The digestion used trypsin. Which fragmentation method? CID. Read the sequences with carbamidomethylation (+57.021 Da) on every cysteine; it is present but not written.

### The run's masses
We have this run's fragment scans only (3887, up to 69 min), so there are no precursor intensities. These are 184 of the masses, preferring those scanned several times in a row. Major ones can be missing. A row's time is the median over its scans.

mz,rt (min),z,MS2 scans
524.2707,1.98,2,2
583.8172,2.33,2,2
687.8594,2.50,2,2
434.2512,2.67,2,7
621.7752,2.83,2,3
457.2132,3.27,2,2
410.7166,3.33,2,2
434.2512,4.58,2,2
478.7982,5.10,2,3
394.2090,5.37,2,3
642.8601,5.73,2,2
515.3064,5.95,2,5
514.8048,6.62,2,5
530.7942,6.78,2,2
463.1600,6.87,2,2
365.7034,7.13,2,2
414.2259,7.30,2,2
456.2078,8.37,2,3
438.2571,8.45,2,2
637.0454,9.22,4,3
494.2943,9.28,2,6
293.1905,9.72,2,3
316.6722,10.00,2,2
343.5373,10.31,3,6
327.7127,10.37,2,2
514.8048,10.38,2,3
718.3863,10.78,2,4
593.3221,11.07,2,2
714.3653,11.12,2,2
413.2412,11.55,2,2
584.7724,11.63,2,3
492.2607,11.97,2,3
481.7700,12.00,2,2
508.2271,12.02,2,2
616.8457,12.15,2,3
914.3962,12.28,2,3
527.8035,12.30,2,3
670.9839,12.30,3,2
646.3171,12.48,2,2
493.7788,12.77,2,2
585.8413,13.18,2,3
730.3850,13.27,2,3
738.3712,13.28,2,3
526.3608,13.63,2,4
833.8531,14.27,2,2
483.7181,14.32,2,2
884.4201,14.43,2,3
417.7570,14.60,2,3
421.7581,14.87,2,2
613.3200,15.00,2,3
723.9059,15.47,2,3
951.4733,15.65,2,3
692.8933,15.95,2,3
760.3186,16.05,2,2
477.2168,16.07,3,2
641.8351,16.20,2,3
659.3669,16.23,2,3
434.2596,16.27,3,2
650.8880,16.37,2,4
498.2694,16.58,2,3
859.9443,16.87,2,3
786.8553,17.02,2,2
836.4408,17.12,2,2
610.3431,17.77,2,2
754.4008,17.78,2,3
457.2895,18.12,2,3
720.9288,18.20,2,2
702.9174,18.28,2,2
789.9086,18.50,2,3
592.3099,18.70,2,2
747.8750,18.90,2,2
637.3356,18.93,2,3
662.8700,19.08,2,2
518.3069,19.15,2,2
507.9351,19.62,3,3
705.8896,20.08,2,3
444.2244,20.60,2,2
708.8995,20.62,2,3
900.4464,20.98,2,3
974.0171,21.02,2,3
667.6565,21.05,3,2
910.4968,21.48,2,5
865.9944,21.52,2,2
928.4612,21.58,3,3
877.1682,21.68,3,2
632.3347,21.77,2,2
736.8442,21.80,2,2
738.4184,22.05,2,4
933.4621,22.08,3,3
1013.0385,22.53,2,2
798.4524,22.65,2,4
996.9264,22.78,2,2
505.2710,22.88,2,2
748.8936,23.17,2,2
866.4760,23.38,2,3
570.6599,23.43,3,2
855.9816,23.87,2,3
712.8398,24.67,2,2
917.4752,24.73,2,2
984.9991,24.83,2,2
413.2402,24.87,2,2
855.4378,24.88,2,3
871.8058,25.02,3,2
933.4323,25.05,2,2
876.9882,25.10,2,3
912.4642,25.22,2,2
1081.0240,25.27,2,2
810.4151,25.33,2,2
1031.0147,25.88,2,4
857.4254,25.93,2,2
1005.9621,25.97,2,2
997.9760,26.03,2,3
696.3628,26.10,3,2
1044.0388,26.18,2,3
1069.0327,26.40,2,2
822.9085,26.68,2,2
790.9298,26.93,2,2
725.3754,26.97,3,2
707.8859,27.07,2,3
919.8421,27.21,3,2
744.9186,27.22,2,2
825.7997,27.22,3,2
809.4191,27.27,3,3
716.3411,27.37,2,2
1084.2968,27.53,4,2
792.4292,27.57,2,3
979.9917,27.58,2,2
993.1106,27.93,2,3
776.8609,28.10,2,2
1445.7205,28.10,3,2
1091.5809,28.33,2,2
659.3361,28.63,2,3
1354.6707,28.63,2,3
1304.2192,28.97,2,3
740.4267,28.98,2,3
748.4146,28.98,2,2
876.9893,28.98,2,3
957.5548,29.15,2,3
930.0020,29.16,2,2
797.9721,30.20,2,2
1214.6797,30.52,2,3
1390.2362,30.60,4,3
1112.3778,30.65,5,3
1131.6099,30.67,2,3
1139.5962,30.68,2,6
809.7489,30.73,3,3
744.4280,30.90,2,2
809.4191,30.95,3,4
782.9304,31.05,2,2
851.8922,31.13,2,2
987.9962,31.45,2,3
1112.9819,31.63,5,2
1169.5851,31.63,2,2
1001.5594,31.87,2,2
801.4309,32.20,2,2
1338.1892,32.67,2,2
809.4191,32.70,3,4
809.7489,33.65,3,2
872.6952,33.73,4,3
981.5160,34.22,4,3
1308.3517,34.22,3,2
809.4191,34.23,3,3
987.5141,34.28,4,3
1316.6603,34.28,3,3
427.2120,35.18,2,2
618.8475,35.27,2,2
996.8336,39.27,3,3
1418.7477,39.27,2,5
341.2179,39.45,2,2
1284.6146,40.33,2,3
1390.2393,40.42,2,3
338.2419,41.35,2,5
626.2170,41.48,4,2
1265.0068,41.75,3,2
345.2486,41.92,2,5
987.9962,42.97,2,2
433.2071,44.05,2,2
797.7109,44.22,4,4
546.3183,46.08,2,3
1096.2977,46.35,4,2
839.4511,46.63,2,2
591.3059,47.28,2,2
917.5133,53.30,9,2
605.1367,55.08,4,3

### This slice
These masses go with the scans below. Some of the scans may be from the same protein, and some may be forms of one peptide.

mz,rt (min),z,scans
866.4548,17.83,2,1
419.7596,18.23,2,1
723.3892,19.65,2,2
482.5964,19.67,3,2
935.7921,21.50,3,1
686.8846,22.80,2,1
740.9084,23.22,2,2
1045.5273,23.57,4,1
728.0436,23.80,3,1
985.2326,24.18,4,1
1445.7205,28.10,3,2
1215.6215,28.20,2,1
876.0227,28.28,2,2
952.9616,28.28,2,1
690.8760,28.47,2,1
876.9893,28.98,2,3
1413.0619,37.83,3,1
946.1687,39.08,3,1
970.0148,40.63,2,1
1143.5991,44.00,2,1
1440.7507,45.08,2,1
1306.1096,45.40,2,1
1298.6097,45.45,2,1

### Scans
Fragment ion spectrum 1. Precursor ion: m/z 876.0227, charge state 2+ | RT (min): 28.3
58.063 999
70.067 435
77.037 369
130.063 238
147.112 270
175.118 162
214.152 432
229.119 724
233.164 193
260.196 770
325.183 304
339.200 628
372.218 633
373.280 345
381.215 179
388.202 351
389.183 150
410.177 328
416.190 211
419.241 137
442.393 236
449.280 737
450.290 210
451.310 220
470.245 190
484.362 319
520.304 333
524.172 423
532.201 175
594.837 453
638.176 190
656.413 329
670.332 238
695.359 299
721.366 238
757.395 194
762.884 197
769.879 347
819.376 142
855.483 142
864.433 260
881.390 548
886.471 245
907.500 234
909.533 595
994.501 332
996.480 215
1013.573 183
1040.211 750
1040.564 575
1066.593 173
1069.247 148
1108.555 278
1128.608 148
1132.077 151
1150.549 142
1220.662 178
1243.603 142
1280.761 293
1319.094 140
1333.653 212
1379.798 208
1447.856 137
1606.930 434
Proposed sequence: RFPAVLPQMPLQLIK [tentative]
Explained peaks:
imm. P	70.07
y1	147.11
y2	260.20
y3	373.28
b8	909.53
b9	1040.56
y13	1447.86

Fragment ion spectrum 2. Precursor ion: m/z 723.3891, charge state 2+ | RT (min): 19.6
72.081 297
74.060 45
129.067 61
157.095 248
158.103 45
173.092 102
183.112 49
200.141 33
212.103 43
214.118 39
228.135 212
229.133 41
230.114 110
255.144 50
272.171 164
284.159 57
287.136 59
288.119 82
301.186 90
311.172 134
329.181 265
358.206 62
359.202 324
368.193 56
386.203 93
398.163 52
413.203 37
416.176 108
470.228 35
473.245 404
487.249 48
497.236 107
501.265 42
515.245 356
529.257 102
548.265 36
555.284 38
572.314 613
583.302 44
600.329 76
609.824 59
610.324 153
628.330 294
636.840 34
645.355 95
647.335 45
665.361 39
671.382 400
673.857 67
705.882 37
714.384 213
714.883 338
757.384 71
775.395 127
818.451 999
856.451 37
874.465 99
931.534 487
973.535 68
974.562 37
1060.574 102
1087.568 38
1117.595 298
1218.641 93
Proposed sequence: VGATGEIFVVNSPR [firm]
Explained peaks:
imm. V	72.08
imm. T	74.06
internal GA	129.07
b2	157.10
internal AT	173.09
a3	200.14
internal GAT-H2O	212.10
internal VN	214.12
b3	228.14
internal GAT	230.11
y2-NH3	255.14
y2	272.17
internal GATG	287.14
internal TGE	288.12
a4	301.19
b4-H2O	311.17
b4	329.18
a5	358.21
y3	359.20
b5-H2O	368.19
b5	386.20
y4	473.25
a6	487.25
b6-H2O	497.24
b6	515.25
y5-NH3	555.28
y5	572.31
a7	600.33
y11²⁺	609.82
b7-H2O	610.32
b7	628.33
y6	671.38
y13²⁺	673.86
p-H2O²⁺	714.38
p-NH3²⁺	714.88
b8-H2O	757.38
b8	775.40
y7	818.45
b9-H2O	856.45
b9	874.47
y8	931.53
b10	973.54
y9	1060.57
b11	1087.57
y10	1117.60
y11	1218.64

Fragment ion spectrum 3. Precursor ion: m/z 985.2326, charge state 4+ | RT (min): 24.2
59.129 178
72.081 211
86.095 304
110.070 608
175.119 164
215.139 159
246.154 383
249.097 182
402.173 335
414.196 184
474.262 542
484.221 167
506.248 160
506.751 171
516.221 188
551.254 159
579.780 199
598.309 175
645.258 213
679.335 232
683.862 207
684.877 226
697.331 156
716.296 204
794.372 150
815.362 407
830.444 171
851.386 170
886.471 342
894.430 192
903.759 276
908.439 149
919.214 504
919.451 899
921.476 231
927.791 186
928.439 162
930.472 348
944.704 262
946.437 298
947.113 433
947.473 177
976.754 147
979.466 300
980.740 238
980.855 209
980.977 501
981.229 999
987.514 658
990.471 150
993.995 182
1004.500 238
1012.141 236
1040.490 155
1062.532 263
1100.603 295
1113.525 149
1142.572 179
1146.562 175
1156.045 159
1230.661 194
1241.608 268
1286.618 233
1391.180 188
Proposed sequence: YTHNEAVITQAEVEEVHQFTPFHEITGGNAIVEAR at M+1 [good]
Explained peaks:
imm. V	72.08
imm. L/I	86.10
imm. H	110.07
y1	175.12
internal IT	215.14
y2	246.15
b3	402.17
internal NEAV	414.20
y4	474.26
b9-H2O²⁺	506.25
b9-H2O²⁺+i	506.75
b4	516.22
b5	645.26
b12²⁺	679.34
y13²⁺	683.86
b6	716.30
b7	815.36
y9	886.47
y24³⁺	903.76
y17-NH3²⁺	921.48
b8	928.44
b24³⁺	946.44
p-NH3⁴⁺	980.74
y10	987.51
y18²⁺	994.00
y19²⁺	1062.53
y11	1100.60
b19²⁺	1113.53

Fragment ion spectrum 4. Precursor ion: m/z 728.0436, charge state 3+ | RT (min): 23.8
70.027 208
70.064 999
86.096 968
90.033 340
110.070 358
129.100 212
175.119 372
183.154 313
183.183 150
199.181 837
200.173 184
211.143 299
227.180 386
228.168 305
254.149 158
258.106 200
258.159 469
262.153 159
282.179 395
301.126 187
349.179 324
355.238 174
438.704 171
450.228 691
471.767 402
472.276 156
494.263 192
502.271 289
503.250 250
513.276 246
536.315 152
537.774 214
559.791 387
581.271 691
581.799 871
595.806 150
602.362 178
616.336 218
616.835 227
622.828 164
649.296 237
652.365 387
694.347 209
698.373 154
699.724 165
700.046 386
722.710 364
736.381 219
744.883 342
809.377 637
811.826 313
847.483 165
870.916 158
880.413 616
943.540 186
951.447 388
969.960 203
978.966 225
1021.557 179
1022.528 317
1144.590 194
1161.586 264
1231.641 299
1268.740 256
Proposed sequence: LLQADEHTLPIAADLMTSSR [firm]
Explained peaks:
imm. P	70.06
imm. L/I	86.10
imm. H	110.07
y1	175.12
a2	199.18
internal LP	211.14
b2	227.18
internal AAD	258.11
y2	262.15
internal PIA	282.18
y3	349.18
b3	355.24
y4	450.23
b9-H2O²⁺	502.27
b10²⁺	559.79
y5	581.27
b11²⁺	616.34
b11²⁺+i	616.84
y6	694.35
b14-NH3²⁺	736.38
b14²⁺	744.88
y7	809.38
y8	880.41
y9	951.45
y18-NH3²⁺	969.96
y11	1161.59
b11	1231.64

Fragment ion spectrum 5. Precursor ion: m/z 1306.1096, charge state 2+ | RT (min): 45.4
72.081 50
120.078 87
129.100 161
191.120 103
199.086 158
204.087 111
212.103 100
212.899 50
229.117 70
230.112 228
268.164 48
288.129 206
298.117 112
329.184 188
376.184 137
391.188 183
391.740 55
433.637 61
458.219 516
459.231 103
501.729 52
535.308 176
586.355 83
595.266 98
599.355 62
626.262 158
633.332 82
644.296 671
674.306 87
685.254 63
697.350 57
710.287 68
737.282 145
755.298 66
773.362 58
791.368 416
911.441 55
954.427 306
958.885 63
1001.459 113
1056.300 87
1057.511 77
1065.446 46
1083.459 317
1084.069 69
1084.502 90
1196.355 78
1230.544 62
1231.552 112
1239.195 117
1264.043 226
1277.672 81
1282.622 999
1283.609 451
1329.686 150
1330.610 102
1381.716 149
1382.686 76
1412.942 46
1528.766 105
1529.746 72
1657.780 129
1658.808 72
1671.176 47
Proposed sequence: (carb)-SVVEWFYEFVPGAAFMLGFSER [good]
Explained peaks:
imm. V	72.08
imm. F	120.08
b2-H2O	212.10
internal VE	229.12
b2	230.11
b3	329.18
internal EFV	376.18
y3	391.19
b4	458.22
internal EWFY	626.26
b5	644.30
b6-H2O	773.36
b6	791.37
b7	954.43
y9	1057.51
b8-H2O	1065.45
b8	1083.46
b9	1230.54
y12	1282.62
y13	1381.72
y14	1528.77
y15	1657.78

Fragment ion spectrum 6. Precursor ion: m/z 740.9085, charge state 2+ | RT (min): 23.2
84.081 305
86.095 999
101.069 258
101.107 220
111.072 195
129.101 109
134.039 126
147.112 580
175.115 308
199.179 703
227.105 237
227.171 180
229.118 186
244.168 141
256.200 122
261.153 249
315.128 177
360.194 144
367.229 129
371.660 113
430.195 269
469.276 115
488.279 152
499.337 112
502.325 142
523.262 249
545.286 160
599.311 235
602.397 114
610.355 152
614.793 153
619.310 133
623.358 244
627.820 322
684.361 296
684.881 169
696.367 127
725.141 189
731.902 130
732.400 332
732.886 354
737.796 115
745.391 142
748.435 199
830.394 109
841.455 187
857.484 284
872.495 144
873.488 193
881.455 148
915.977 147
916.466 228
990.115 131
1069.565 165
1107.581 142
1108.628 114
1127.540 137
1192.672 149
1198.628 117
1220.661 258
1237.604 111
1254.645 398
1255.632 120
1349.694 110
Proposed sequence: ILGQEVAFININK with a sodium ion in place of a proton (+21.982 Da) (unlocalised) [good]
Explained peaks:
imm. K-NH3	84.08
imm. L/I	86.10
imm. K	101.11
y1-H2O	129.10
y1	147.11
a2	199.18
a3	256.20
y2	261.15
y4	488.28
y10²⁺	599.31
y11-NH3²⁺	619.31
y11²⁺	627.82
y12²⁺	684.36
p-H2O²⁺	731.90
p-NH3²⁺	732.40
y6	748.44
y9	1069.57
b10	1107.58
a11	1192.67
b11	1220.66
y11-NH3	1237.60
y11	1254.65
y12-H2O	1349.69

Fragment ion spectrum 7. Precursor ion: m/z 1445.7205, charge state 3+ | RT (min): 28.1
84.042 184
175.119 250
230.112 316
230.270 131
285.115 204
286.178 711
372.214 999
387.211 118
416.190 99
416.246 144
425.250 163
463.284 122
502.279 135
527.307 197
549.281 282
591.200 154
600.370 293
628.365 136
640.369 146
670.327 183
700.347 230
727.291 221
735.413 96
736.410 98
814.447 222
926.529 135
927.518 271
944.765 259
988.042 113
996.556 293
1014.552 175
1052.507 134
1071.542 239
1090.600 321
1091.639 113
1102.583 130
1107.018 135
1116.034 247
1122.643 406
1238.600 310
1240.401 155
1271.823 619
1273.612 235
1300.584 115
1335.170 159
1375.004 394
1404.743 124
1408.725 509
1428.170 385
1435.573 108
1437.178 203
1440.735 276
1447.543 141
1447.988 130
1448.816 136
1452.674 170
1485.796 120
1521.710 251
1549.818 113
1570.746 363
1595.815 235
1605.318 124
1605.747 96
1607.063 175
Proposed sequence: LTQALTGQ(deam)LSIPIKFEYSNGHVGNLMAPDSVSDDGLNIYR [tentative]; LTQ(deam)ALTGQLSIPIKFEYSNGHVGNLMAPDSVSDDGLNIYR [speculative]
The peaks do not settle the modification site.
Explained peaks, taking the likeliest candidate:
y1	175.12
a6	600.37
b6	628.37
y6	735.41
b8	814.45
b9	927.52
b18-NH3²⁺	988.04
b18²⁺	996.56
b10	1014.55
y9	1052.51
y21-NH3²⁺	1107.02
y11	1238.60
b14-NH3	1448.82
y14	1521.71

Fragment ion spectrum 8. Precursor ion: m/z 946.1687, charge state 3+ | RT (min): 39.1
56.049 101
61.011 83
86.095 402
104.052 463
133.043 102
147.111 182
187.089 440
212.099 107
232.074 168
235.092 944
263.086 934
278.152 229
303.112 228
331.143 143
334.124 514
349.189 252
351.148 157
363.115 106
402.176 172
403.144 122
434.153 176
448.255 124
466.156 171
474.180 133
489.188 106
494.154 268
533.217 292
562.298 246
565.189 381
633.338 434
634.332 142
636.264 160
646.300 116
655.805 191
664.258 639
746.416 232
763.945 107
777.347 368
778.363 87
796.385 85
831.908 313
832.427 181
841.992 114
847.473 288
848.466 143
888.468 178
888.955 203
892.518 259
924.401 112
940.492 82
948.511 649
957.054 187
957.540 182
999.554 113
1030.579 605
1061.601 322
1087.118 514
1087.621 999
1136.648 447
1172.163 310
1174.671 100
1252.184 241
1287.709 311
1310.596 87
Proposed sequence: MMACAVIFETRPALALITTIANVAMK [firm]
Explained peaks:
imm. L/I	86.10
imm. M	104.05
imm. C(cam)	133.04
y1	147.11
internal AC	232.07
a2	235.09
b2	263.09
y2	278.15
internal ACA	303.11
internal CAV	331.14
b3	334.12
y3	349.19
internal MAC	363.12
internal ACAV	402.18
y4	448.26
a4	466.16
b4	494.15
y5	562.30
b5	565.19
y6	633.34
a6	636.26
b11²⁺	655.81
b6	664.26
y7	746.42
y15²⁺	763.95
b7	777.35
b14²⁺	796.39
b15²⁺	831.91
y16²⁺	841.99
y8	847.47
y17²⁺	892.52
b8	924.40
p-NH3³⁺	940.49
y9	948.51
y18²⁺	957.05
y19²⁺	1030.58
y10	1061.60
y20²⁺	1087.12
y20²⁺+i	1087.62
y21²⁺	1136.65
y22²⁺	1172.16
y11	1174.67
y23²⁺	1252.18
y24²⁺	1287.71
b11	1310.60

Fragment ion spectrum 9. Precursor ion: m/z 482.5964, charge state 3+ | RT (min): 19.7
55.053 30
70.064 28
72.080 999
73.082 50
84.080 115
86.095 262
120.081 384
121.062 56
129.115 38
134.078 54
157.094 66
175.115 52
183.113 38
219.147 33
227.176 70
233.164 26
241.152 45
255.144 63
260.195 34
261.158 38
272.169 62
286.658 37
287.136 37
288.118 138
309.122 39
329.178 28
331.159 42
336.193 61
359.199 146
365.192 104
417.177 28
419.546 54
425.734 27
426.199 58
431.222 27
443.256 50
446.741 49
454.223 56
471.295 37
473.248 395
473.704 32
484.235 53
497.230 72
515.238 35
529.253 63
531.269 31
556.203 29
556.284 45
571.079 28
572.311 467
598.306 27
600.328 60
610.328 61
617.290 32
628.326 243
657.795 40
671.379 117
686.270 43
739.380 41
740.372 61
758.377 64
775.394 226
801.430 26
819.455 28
Same neutral mass as scan 2, at another charge and at about the same time. Recurring here: scan 2's b6, b7, b8, y2, y3, y4, y5 and y6.
Proposed sequence: VGATGEIFVVNSPR [firm]
Explained peaks:
imm. P	70.06
imm. V	72.08
imm. L/I	86.10
imm. F	120.08
b2	157.09
y1	175.12
internal IF-CO	233.16
y2-NH3	255.14
internal IF	261.16
y2	272.17
y5²⁺	286.66
internal TGE	288.12
b4	329.18
y6²⁺	336.19
y3	359.20
y4	473.25
b6-H2O	497.23
b6	515.24
y5	572.31
a7	600.33
b7	628.33
y6	671.38
b8	775.39
y7-NH3	801.43

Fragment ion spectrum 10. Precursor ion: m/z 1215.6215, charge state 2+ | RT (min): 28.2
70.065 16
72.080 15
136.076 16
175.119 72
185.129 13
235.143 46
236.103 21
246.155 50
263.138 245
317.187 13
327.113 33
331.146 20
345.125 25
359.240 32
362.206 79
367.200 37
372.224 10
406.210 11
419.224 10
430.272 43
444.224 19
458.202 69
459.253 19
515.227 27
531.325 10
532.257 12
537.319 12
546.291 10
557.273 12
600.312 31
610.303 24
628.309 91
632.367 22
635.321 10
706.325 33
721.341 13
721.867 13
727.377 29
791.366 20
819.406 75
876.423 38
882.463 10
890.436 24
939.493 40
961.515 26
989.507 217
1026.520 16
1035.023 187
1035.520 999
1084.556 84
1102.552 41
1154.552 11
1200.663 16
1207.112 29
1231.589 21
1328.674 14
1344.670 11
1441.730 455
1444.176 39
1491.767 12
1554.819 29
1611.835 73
Proposed sequence: YVVPSCLGLPLEYGSYTTALAR [firm]
Explained peaks:
imm. P	70.07
imm. V	72.08
imm. Y	136.08
y1	175.12
internal AL	185.13
a2	235.14
y2	246.16
b2	263.14
internal PSC-H2O	327.11
internal PSC	345.13
y3	359.24
b3	362.21
y4	430.27
internal CLGL	444.22
b4	459.25
internal PSCLG	515.23
y5	531.33
b5	546.29
internal PSCLGL	628.31
y6	632.37
b6	706.33
b7	819.41
b8	876.42
y8	882.46
y9	939.49
a9	961.52
b9	989.51
y19-NH3²⁺	1026.52
y19²⁺	1035.02
y20²⁺	1084.56
y10	1102.55
p-NH3²⁺	1207.11
y11	1231.59
b12	1328.67
y12	1344.67
y13	1441.73
b13	1491.77
y14	1554.82
y15	1611.84

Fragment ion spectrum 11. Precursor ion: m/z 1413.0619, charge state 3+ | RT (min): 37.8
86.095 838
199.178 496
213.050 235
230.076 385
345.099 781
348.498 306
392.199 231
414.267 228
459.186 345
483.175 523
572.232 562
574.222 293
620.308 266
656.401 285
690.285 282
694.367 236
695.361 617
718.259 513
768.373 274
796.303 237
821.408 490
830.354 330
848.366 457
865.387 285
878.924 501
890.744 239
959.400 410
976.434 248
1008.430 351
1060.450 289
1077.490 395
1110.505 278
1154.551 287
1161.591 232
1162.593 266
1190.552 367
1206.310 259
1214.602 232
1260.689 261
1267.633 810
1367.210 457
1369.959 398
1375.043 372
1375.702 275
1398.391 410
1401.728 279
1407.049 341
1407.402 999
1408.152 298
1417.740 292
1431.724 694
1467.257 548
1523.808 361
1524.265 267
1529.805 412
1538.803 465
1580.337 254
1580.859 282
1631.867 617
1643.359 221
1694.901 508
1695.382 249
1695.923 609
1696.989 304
Proposed sequence: NDDLNYIQTLLTVSLTLHLLQADEHTLPIAADLMTSSR at M+1 [good]
Explained peaks:
imm. L/I	86.10
b2-NH3	213.05
b2	230.08
b3	345.10
b5	572.23
y6	694.37
b6-NH3	718.26
y15²⁺	821.41
b7-H2O	830.35
b7	848.37
y16²⁺	878.92
b8-NH3	959.40
b8	976.43
b9-NH3	1060.45
b9	1077.49
y11	1161.59
y11+i	1162.59
b10	1190.55
y25²⁺	1367.21
y13	1375.70
p-NH3³⁺	1407.05
y27²⁺	1467.26
y28²⁺	1523.81
b27-NH3²⁺	1529.81
y29²⁺	1580.34
b29²⁺	1643.36
y31²⁺	1694.90

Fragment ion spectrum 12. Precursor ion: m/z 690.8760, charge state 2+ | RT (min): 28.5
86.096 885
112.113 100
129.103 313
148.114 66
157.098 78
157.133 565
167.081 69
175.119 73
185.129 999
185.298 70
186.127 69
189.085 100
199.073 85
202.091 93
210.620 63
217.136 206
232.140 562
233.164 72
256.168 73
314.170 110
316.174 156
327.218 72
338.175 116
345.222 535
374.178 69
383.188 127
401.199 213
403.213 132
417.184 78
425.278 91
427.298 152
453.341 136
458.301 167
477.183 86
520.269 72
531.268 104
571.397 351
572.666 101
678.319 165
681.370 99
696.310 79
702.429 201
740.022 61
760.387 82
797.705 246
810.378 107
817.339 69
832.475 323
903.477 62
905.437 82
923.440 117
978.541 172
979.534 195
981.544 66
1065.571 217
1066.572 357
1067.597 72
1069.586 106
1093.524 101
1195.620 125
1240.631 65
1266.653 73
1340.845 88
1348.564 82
Proposed sequence: MALSFEMLILGR [good]
Explained peaks:
imm. L/I	86.10
y1	175.12
y2	232.14
b3	316.17
y3	345.22
y4	458.30
y5	571.40
y6	702.43
b8-H2O	905.44
b8	923.44
y8	978.54
y9	1065.57

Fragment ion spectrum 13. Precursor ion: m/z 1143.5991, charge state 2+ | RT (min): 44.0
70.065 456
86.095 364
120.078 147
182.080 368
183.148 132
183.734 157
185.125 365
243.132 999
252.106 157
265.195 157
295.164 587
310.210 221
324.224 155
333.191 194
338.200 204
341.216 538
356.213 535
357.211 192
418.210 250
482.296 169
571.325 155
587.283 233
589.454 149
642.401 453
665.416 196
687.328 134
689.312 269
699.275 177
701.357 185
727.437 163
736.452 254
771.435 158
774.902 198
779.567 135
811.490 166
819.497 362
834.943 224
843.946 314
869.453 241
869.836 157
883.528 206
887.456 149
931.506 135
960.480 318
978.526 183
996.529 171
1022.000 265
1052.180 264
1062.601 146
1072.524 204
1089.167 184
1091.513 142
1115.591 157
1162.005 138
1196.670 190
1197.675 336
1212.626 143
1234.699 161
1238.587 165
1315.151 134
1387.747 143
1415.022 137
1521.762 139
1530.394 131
Proposed sequence: ELIPLVAFMTVAATGATSFALY [good]
Explained peaks:
imm. P	70.07
imm. L/I	86.10
imm. F	120.08
y1	182.08
b2	243.13
y2	295.16
internal PLV	310.21
internal LIP	324.22
b3-H2O	338.20
b3	356.21
b6	665.42
y6	701.36
b7	736.45
b8	883.53
y11	1072.52
b10	1115.59
b11-H2O	1196.67

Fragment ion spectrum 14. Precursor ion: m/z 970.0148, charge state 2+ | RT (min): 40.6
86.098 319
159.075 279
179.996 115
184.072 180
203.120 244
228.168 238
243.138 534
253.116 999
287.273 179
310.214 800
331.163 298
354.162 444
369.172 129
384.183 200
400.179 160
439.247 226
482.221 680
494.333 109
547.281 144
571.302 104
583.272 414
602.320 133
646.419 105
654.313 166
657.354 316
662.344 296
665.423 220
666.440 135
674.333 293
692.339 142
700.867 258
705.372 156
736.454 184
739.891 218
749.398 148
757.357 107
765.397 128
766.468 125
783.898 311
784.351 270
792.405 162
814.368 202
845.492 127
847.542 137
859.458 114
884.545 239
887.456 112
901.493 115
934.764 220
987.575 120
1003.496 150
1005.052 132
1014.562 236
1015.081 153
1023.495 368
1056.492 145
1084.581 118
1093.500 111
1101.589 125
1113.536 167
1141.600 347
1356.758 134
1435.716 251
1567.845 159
Compared with scan 13, the neutral mass is about 347.17 Da lighter. Recurring here: scan 13's b2, b6 and b7.
Proposed sequence: ELIPLVAFMTVAATGATSF [firm]
Explained peaks:
imm. L/I	86.10
b2	243.14
y2	253.12
y3	354.16
y5	482.22
y6	583.27
y7	654.31
b6	665.42
b7	736.45
b9	1014.56
y11	1056.49
b13	1356.76
b16-H2O	1567.85

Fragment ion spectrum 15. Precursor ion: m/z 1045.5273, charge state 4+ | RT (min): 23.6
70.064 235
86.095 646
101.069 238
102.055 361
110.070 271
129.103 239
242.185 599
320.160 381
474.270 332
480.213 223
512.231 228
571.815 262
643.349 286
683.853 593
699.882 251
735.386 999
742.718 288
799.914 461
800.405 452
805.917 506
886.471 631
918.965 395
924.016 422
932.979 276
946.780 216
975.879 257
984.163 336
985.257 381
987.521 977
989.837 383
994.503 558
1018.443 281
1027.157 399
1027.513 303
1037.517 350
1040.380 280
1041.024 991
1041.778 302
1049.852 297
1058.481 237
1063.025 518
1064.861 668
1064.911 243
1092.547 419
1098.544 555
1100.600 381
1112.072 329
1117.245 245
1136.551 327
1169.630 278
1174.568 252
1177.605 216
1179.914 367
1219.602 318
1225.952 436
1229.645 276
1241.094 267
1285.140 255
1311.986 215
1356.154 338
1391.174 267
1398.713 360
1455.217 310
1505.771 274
Proposed sequence: IKYTHNEAVITQAEVEEVHQ(deam)FTPFHEITGGNAIVEAR [tentative]; IKYTHNEAVITQAEVEEVHQFTPFHEITGGNAIVEAR at M+1 [speculative]
Either deamidation, or the instrument picked a heavier isotope.
Explained peaks, taking the likeliest candidate:
imm. P	70.06
imm. L/I	86.10
imm. Q	101.07
imm. E	102.06
imm. H	110.07
b2	242.19
y4	474.27
b5	643.35
y13²⁺	683.85
b12²⁺	699.88
b13²⁺	735.39
b14²⁺	799.91
y15²⁺	805.92
y9	886.47
b25³⁺	984.16
y10	987.52
y18²⁺	994.50
b26³⁺	1027.16
p-H2O⁴⁺	1041.02
y19²⁺	1063.03
b27³⁺	1064.86
b28³⁺	1098.54
y11	1100.60
b30³⁺	1136.55
b10	1169.63
b31³⁺	1174.57
y12	1229.65
b22²⁺	1285.14
b35³⁺	1311.99
y25²⁺	1391.17
b12	1398.71
y26²⁺	1455.22

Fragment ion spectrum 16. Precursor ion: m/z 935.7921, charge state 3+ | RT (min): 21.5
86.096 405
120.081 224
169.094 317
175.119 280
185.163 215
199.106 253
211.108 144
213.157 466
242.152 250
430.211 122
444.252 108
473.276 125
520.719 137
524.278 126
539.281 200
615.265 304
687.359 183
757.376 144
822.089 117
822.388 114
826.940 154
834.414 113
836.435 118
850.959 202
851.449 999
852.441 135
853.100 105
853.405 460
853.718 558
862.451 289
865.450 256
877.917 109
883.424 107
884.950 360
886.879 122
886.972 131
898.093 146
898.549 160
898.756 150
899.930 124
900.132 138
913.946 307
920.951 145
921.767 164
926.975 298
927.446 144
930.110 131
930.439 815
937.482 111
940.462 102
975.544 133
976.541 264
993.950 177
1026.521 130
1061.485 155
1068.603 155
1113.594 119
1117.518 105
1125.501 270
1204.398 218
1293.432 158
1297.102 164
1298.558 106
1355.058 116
Proposed sequence: IVETLQHIVLNNQQDFHDDVSYR with a sodium ion in place of a proton (+21.982 Da); the site is not settled [tentative]
Explained peaks:
imm. L/I	86.10
imm. F	120.08
y1	175.12
a2	185.16
b2	213.16
y4	524.28
y14²⁺	886.88
y22³⁺	898.09
p-NH3³⁺	930.11
b17²⁺	1026.52
y17²⁺	1061.49
y18²⁺	1125.50
y21²⁺	1297.10

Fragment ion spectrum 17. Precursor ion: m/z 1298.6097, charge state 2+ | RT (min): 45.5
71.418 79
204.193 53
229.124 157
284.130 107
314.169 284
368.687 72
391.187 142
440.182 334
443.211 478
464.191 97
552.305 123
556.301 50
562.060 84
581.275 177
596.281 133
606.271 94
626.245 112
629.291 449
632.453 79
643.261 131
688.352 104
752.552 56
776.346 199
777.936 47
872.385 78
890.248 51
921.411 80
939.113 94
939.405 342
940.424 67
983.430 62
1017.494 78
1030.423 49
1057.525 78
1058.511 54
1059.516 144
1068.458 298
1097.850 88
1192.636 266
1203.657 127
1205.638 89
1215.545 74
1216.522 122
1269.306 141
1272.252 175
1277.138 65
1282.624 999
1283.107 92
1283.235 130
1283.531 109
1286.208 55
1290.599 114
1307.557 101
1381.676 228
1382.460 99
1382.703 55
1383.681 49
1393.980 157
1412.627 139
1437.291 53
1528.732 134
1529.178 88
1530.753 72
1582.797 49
Proposed sequence: (fo)-SVVEWFYEFVPGAAFMLGFSER [tentative]
Explained peaks:
b3	314.17
y3	391.19
internal FYE	440.18
b4	443.21
b5	629.29
b6	776.35
b7-H2O	921.41
b7	939.41
y9	1057.53
b8	1068.46
b9	1215.55
y12	1282.62
y13	1381.68
y14	1528.73

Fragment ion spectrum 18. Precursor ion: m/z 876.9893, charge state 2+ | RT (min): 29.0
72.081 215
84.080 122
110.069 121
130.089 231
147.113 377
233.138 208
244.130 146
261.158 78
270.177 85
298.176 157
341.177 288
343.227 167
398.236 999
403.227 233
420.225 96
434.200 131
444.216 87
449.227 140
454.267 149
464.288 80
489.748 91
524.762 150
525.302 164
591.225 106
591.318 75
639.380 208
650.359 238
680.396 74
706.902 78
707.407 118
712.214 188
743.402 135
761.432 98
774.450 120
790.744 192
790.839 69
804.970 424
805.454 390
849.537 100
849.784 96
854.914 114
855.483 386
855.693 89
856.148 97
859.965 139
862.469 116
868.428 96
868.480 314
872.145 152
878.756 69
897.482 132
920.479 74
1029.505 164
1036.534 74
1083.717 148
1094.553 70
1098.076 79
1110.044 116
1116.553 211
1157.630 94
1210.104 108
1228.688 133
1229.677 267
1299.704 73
Proposed sequence: (carb)-TPVLAAFLHGISNNKK [good]
Explained peaks:
imm. V	72.08
imm. K-NH3	84.08
imm. H	110.07
y1-NH3	130.09
y1	147.11
b3	341.18
internal SNNK	444.22
b4	454.27
b5	525.30
y12²⁺	650.36
y13²⁺	706.90
y13²⁺+i	707.41
b7	743.40
y15²⁺	804.97
p-NH3²⁺	868.48
y8	897.48
y10	1157.63
y11	1228.69
y12	1299.70

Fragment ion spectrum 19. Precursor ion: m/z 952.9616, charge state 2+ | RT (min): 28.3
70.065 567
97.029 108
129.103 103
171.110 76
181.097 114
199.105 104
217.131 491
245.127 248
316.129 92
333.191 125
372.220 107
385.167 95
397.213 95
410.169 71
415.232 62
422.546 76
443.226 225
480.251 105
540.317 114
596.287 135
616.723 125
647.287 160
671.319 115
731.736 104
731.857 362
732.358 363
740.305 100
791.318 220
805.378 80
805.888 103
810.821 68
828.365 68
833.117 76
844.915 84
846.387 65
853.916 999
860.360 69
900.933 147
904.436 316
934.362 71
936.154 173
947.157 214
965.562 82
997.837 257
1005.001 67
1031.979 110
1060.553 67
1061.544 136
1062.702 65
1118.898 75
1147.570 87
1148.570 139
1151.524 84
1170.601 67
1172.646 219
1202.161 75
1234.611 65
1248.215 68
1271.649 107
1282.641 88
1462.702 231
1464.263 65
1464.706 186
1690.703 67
Proposed sequence: PTPFPMSSPSPALDFWK [firm]
Explained peaks:
imm. P	70.07
y1-H2O	129.10
a2	171.11
b2-H2O	181.10
b2	199.11
internal PMS	316.13
y2	333.19
a4	415.23
b4	443.23
y3	480.25
internal PFPMSS	647.29
b6	671.32
y13²⁺	731.86
y13²⁺+i	732.36
y14²⁺	805.38
y15-H2O²⁺	844.92
y15²⁺	853.92
y16²⁺	904.44
y9	1060.55
y10	1147.57
y11	1234.61
y13	1462.70

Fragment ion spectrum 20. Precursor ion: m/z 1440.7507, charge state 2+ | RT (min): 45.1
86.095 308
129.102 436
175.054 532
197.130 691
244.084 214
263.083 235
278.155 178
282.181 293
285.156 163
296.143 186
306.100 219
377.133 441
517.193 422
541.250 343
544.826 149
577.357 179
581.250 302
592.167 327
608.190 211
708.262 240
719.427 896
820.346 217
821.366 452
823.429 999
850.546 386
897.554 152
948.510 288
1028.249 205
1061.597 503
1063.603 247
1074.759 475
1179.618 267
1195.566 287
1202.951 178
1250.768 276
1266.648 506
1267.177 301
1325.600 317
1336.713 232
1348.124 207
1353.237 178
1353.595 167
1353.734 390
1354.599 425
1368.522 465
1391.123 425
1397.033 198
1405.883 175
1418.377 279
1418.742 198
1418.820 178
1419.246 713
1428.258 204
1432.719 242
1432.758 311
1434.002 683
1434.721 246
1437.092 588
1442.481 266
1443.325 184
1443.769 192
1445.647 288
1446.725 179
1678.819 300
Proposed sequence: unidentified

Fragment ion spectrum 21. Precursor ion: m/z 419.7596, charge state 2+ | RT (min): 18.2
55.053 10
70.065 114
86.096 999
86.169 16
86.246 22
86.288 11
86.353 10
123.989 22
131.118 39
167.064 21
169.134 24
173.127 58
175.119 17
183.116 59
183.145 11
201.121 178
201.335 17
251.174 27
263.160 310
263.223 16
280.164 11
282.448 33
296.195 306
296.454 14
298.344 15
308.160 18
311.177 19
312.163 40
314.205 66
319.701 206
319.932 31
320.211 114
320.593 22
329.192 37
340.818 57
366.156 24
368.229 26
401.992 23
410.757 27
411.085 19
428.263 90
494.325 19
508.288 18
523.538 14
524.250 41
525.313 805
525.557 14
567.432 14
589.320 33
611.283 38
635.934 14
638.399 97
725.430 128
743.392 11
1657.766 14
Proposed sequence: LSLPVGPR [firm]
Explained peaks:
imm. P	70.07
imm. L/I	86.10
a2	173.13
y1	175.12
b2-H2O	183.12
b2	201.12
y5²⁺	263.16
b3-H2O	296.20
y3-NH3	312.16
b3	314.21
y6²⁺	319.70
y3	329.19
p-H2O²⁺	410.76
y4	428.26
y5-NH3	508.29
y5	525.31
y6	638.40
y7	725.43

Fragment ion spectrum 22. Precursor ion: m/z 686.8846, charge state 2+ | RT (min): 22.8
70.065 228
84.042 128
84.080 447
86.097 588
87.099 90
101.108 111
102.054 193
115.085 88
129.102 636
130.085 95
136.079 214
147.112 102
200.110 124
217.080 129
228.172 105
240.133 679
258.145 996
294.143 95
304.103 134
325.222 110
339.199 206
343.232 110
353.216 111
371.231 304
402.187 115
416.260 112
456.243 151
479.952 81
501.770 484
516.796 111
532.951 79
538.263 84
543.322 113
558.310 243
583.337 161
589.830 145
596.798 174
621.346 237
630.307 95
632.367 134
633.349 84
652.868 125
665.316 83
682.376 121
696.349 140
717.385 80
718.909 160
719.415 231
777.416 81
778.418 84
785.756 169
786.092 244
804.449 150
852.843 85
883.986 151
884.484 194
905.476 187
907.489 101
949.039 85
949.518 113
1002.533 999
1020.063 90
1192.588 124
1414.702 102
Proposed sequence: GSLIPTMAVSQLR [fair]
Explained peaks:
imm. P	70.07
imm. L/I	86.10
imm. L/I+i	87.10
b3-H2O	240.13
b3	258.15
a4	343.23
b4-H2O	353.22
b4	371.23
y3	416.26
y9²⁺	501.77
y10²⁺	558.31
y7	804.45
y8	905.48
y9	1002.53

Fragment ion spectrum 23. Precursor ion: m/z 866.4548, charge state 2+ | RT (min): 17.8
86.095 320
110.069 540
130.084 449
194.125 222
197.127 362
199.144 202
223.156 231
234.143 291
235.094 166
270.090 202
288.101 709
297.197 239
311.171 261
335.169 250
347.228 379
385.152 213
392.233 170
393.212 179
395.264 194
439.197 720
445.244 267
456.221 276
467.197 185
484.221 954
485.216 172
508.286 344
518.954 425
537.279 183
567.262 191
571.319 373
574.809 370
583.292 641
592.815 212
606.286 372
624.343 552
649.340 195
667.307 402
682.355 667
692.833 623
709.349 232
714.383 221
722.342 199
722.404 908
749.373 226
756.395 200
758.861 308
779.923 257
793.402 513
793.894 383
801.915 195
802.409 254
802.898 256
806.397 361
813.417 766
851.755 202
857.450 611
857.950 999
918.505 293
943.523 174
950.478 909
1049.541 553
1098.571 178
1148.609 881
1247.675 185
Proposed sequence: (carb)-MNPVVVVHGGGASHISK [tentative]
Explained peaks:
imm. L/I	86.10
imm. H	110.07
y1-NH3	130.08
internal PV	197.13
internal VV	199.14
y2	234.14
internal NPV	311.17
y3	347.23
internal PVVV	395.26
b4	485.22
b5-NH3	567.26
y5	571.32
y12²⁺	574.81
y13²⁺	624.34
y7-NH3	682.36
y15²⁺	722.40
y8	756.40
b16²⁺	793.40
y9	813.42
p-H2O²⁺	857.45
p-H2O²⁺+i	857.95
y10	950.48
y11	1049.54
y12	1148.61
y13	1247.68

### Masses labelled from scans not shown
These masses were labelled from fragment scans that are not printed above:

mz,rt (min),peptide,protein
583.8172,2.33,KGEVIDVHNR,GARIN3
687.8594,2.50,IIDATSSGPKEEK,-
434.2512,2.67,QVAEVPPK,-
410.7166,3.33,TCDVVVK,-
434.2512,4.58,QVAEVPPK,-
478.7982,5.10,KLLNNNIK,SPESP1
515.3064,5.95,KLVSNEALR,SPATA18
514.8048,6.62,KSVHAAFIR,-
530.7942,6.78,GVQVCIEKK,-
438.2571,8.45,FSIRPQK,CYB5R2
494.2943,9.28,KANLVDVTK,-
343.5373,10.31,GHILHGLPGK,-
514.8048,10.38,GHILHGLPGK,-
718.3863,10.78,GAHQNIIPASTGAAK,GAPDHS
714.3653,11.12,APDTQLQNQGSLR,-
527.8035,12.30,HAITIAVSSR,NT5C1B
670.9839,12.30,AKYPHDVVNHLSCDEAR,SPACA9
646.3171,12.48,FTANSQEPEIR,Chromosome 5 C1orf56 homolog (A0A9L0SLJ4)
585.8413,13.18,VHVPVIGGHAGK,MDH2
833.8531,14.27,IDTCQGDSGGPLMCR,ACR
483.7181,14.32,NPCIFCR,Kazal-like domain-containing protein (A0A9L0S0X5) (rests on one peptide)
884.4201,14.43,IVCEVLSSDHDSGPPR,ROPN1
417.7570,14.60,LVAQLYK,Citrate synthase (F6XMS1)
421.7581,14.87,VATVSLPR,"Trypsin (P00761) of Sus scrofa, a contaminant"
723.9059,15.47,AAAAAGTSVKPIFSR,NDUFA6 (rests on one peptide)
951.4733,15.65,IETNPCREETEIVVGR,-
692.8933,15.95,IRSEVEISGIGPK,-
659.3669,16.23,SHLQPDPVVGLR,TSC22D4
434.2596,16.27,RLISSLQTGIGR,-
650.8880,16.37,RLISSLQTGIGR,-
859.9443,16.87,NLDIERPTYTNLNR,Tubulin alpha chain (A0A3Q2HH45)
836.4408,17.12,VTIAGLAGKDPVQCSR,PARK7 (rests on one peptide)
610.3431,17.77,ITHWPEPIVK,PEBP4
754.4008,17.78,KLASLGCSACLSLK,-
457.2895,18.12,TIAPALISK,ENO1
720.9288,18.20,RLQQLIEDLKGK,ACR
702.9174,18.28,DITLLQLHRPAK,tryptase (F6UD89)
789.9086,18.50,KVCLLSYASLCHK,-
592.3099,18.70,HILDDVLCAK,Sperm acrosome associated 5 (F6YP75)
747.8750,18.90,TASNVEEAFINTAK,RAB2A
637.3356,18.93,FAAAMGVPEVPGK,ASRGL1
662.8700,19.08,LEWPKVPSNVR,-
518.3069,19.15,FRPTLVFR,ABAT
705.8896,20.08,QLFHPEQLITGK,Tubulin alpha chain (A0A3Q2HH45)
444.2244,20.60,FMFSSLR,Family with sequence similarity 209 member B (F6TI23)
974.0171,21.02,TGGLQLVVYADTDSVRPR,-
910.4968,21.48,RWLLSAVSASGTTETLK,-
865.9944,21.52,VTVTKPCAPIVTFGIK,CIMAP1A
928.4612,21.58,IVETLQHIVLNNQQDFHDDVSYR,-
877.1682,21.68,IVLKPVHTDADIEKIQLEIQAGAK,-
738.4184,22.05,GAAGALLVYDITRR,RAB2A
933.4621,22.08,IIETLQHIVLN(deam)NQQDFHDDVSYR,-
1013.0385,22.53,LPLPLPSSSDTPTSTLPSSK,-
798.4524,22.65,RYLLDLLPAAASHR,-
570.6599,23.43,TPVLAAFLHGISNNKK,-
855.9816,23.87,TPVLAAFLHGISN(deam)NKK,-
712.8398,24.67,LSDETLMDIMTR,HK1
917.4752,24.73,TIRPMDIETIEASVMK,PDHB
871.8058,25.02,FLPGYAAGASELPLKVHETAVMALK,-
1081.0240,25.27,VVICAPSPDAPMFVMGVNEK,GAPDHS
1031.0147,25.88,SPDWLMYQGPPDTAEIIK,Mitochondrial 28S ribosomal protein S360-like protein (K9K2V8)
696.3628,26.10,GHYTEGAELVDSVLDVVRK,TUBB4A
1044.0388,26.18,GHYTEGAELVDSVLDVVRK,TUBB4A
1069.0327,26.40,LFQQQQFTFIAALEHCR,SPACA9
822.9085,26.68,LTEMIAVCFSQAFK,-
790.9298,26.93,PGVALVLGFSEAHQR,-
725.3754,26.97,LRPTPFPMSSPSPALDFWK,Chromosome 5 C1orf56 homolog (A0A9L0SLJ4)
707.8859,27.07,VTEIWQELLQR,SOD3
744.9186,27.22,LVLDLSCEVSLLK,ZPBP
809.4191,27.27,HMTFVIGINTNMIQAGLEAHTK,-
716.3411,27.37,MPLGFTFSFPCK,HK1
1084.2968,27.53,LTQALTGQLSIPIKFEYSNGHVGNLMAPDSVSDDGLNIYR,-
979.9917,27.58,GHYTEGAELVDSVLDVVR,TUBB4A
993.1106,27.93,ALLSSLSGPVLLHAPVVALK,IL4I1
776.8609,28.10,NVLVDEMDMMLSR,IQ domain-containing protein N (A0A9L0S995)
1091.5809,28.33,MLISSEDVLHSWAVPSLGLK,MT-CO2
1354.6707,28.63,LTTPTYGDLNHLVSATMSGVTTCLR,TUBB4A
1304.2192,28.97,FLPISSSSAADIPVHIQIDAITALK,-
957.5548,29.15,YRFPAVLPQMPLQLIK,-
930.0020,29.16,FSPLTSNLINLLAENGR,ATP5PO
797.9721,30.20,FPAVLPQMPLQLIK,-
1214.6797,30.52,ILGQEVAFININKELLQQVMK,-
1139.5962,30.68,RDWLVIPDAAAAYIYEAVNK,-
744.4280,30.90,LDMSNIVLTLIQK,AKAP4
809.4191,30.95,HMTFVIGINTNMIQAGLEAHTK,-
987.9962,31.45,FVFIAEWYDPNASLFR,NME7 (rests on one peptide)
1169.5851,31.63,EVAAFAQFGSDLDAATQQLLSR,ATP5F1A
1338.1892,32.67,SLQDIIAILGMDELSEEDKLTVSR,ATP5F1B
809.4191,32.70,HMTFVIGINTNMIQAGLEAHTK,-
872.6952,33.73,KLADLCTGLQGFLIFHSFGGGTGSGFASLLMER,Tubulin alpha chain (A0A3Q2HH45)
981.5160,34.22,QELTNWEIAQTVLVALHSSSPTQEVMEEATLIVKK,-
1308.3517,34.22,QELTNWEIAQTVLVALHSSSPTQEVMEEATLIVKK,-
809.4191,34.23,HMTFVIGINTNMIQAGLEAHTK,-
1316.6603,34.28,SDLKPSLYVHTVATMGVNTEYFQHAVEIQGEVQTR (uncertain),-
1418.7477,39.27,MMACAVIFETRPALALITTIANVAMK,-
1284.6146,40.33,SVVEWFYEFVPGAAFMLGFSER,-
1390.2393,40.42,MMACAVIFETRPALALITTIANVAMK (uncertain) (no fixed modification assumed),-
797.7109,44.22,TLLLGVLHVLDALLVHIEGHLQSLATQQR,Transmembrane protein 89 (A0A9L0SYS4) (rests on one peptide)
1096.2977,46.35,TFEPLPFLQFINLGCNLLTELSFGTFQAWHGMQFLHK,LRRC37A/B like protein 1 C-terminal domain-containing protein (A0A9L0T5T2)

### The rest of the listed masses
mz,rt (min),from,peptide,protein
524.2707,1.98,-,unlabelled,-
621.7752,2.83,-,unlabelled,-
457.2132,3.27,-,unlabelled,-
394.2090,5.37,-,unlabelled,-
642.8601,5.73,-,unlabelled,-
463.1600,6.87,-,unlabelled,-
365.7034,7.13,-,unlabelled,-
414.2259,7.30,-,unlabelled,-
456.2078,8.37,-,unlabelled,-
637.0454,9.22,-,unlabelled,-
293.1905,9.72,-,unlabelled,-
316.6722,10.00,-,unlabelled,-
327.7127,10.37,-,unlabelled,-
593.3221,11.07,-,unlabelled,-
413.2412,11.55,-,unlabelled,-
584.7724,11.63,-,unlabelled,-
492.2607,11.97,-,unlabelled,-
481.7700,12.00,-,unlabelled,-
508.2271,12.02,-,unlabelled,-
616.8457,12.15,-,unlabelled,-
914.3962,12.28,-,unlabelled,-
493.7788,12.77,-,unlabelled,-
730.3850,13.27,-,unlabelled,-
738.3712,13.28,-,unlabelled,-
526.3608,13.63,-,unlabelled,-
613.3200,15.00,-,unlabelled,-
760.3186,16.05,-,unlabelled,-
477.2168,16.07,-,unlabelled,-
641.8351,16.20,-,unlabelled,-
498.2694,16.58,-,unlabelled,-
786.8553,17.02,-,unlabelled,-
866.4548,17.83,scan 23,(carb)-MNPVVVVHGGGASHISK (uncertain),"ASRGL1, if the peptide is right"
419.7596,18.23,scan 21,LSLPVGPR,-
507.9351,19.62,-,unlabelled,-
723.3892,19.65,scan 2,VGATGEIFVVNSPR,-
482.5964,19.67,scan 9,VGATGEIFVVNSPR,-
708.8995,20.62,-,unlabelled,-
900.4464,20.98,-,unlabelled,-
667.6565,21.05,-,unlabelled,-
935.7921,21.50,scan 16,"IVETLQHIVLNNQQDFHDDVSYR and a sodium ion in place of a proton (+21.982 Da), position not fixed by the fragments (only a guess)",-
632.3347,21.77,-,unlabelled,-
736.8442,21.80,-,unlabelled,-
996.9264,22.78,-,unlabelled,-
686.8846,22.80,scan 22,GSLIPTMAVSQLR (uncertain),-
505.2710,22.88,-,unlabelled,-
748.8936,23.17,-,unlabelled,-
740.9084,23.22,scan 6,ILGQEVAFININK with a sodium ion in place of a proton (+21.982 Da); the site is not settled,-
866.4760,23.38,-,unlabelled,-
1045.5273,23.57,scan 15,IKYTHNEAVITQAEVEEVHQ(deam)FTPFHEITGGNAIVEAR (uncertain),-
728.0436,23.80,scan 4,LLQADEHTLPIAADLMTSSR,-
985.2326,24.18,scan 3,YTHNEAVITQAEVEEVHQFTPFHEITGGNAIVEAR at M+1,-
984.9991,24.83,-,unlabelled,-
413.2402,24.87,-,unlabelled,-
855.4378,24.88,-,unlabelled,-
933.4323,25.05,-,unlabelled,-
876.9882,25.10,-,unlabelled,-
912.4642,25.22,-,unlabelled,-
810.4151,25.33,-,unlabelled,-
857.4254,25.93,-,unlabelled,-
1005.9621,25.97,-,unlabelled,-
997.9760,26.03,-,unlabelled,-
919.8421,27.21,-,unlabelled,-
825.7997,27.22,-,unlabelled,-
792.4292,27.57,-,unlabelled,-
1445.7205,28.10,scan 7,LTQALTGQ(deam)LSIPIKFEYSNGHVGNLMAPDSVSDDGLNIYR (uncertain),-
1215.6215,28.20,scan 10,YVVPSCLGLPLEYGSYTTALAR,-
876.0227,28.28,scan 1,RFPAVLPQMPLQLIK (uncertain),-
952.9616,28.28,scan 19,PTPFPMSSPSPALDFWK,Chromosome 5 C1orf56 homolog (A0A9L0SLJ4)
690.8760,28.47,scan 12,MALSFEMLILGR,-
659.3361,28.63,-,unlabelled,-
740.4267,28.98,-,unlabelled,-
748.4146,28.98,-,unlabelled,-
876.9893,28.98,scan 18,(carb)-TPVLAAFLHGISNNKK,-
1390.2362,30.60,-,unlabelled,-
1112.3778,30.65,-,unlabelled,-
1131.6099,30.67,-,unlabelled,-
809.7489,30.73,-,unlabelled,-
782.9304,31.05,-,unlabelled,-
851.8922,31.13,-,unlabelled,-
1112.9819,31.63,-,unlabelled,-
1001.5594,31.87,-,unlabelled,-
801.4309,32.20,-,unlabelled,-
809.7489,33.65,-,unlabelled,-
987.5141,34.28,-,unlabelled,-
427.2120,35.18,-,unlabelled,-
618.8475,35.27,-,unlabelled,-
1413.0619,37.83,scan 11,NDDLNYIQTLLTVSLTLHLLQADEHTLPIAADLMTSSR at M+1,-
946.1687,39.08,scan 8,MMACAVIFETRPALALITTIANVAMK,-
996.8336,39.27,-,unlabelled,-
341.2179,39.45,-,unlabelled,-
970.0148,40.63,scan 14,ELIPLVAFMTVAATGATSF,Chromosome 1 C15orf48 homolog (A0A9R1SP88)
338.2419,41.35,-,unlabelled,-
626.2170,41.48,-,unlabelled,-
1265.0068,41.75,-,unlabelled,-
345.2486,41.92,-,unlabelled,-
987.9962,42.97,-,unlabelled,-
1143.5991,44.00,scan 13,ELIPLVAFMTVAATGATSFALY,Chromosome 1 C15orf48 homolog (A0A9R1SP88)
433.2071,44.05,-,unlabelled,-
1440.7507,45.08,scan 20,unlabelled,-
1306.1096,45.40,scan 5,(carb)-SVVEWFYEFVPGAAFMLGFSER,-
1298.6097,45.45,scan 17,(fo)-SVVEWFYEFVPGAAFMLGFSER (only a guess),-
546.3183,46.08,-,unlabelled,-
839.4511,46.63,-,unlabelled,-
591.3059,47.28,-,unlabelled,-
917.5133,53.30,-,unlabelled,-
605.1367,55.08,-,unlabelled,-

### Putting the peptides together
- Scans 13 and 14: 2 peptides of Chromosome 1 C15orf48 homolog (A0A9R1SP88). These scans cover residues 70-91 of its 141 residues.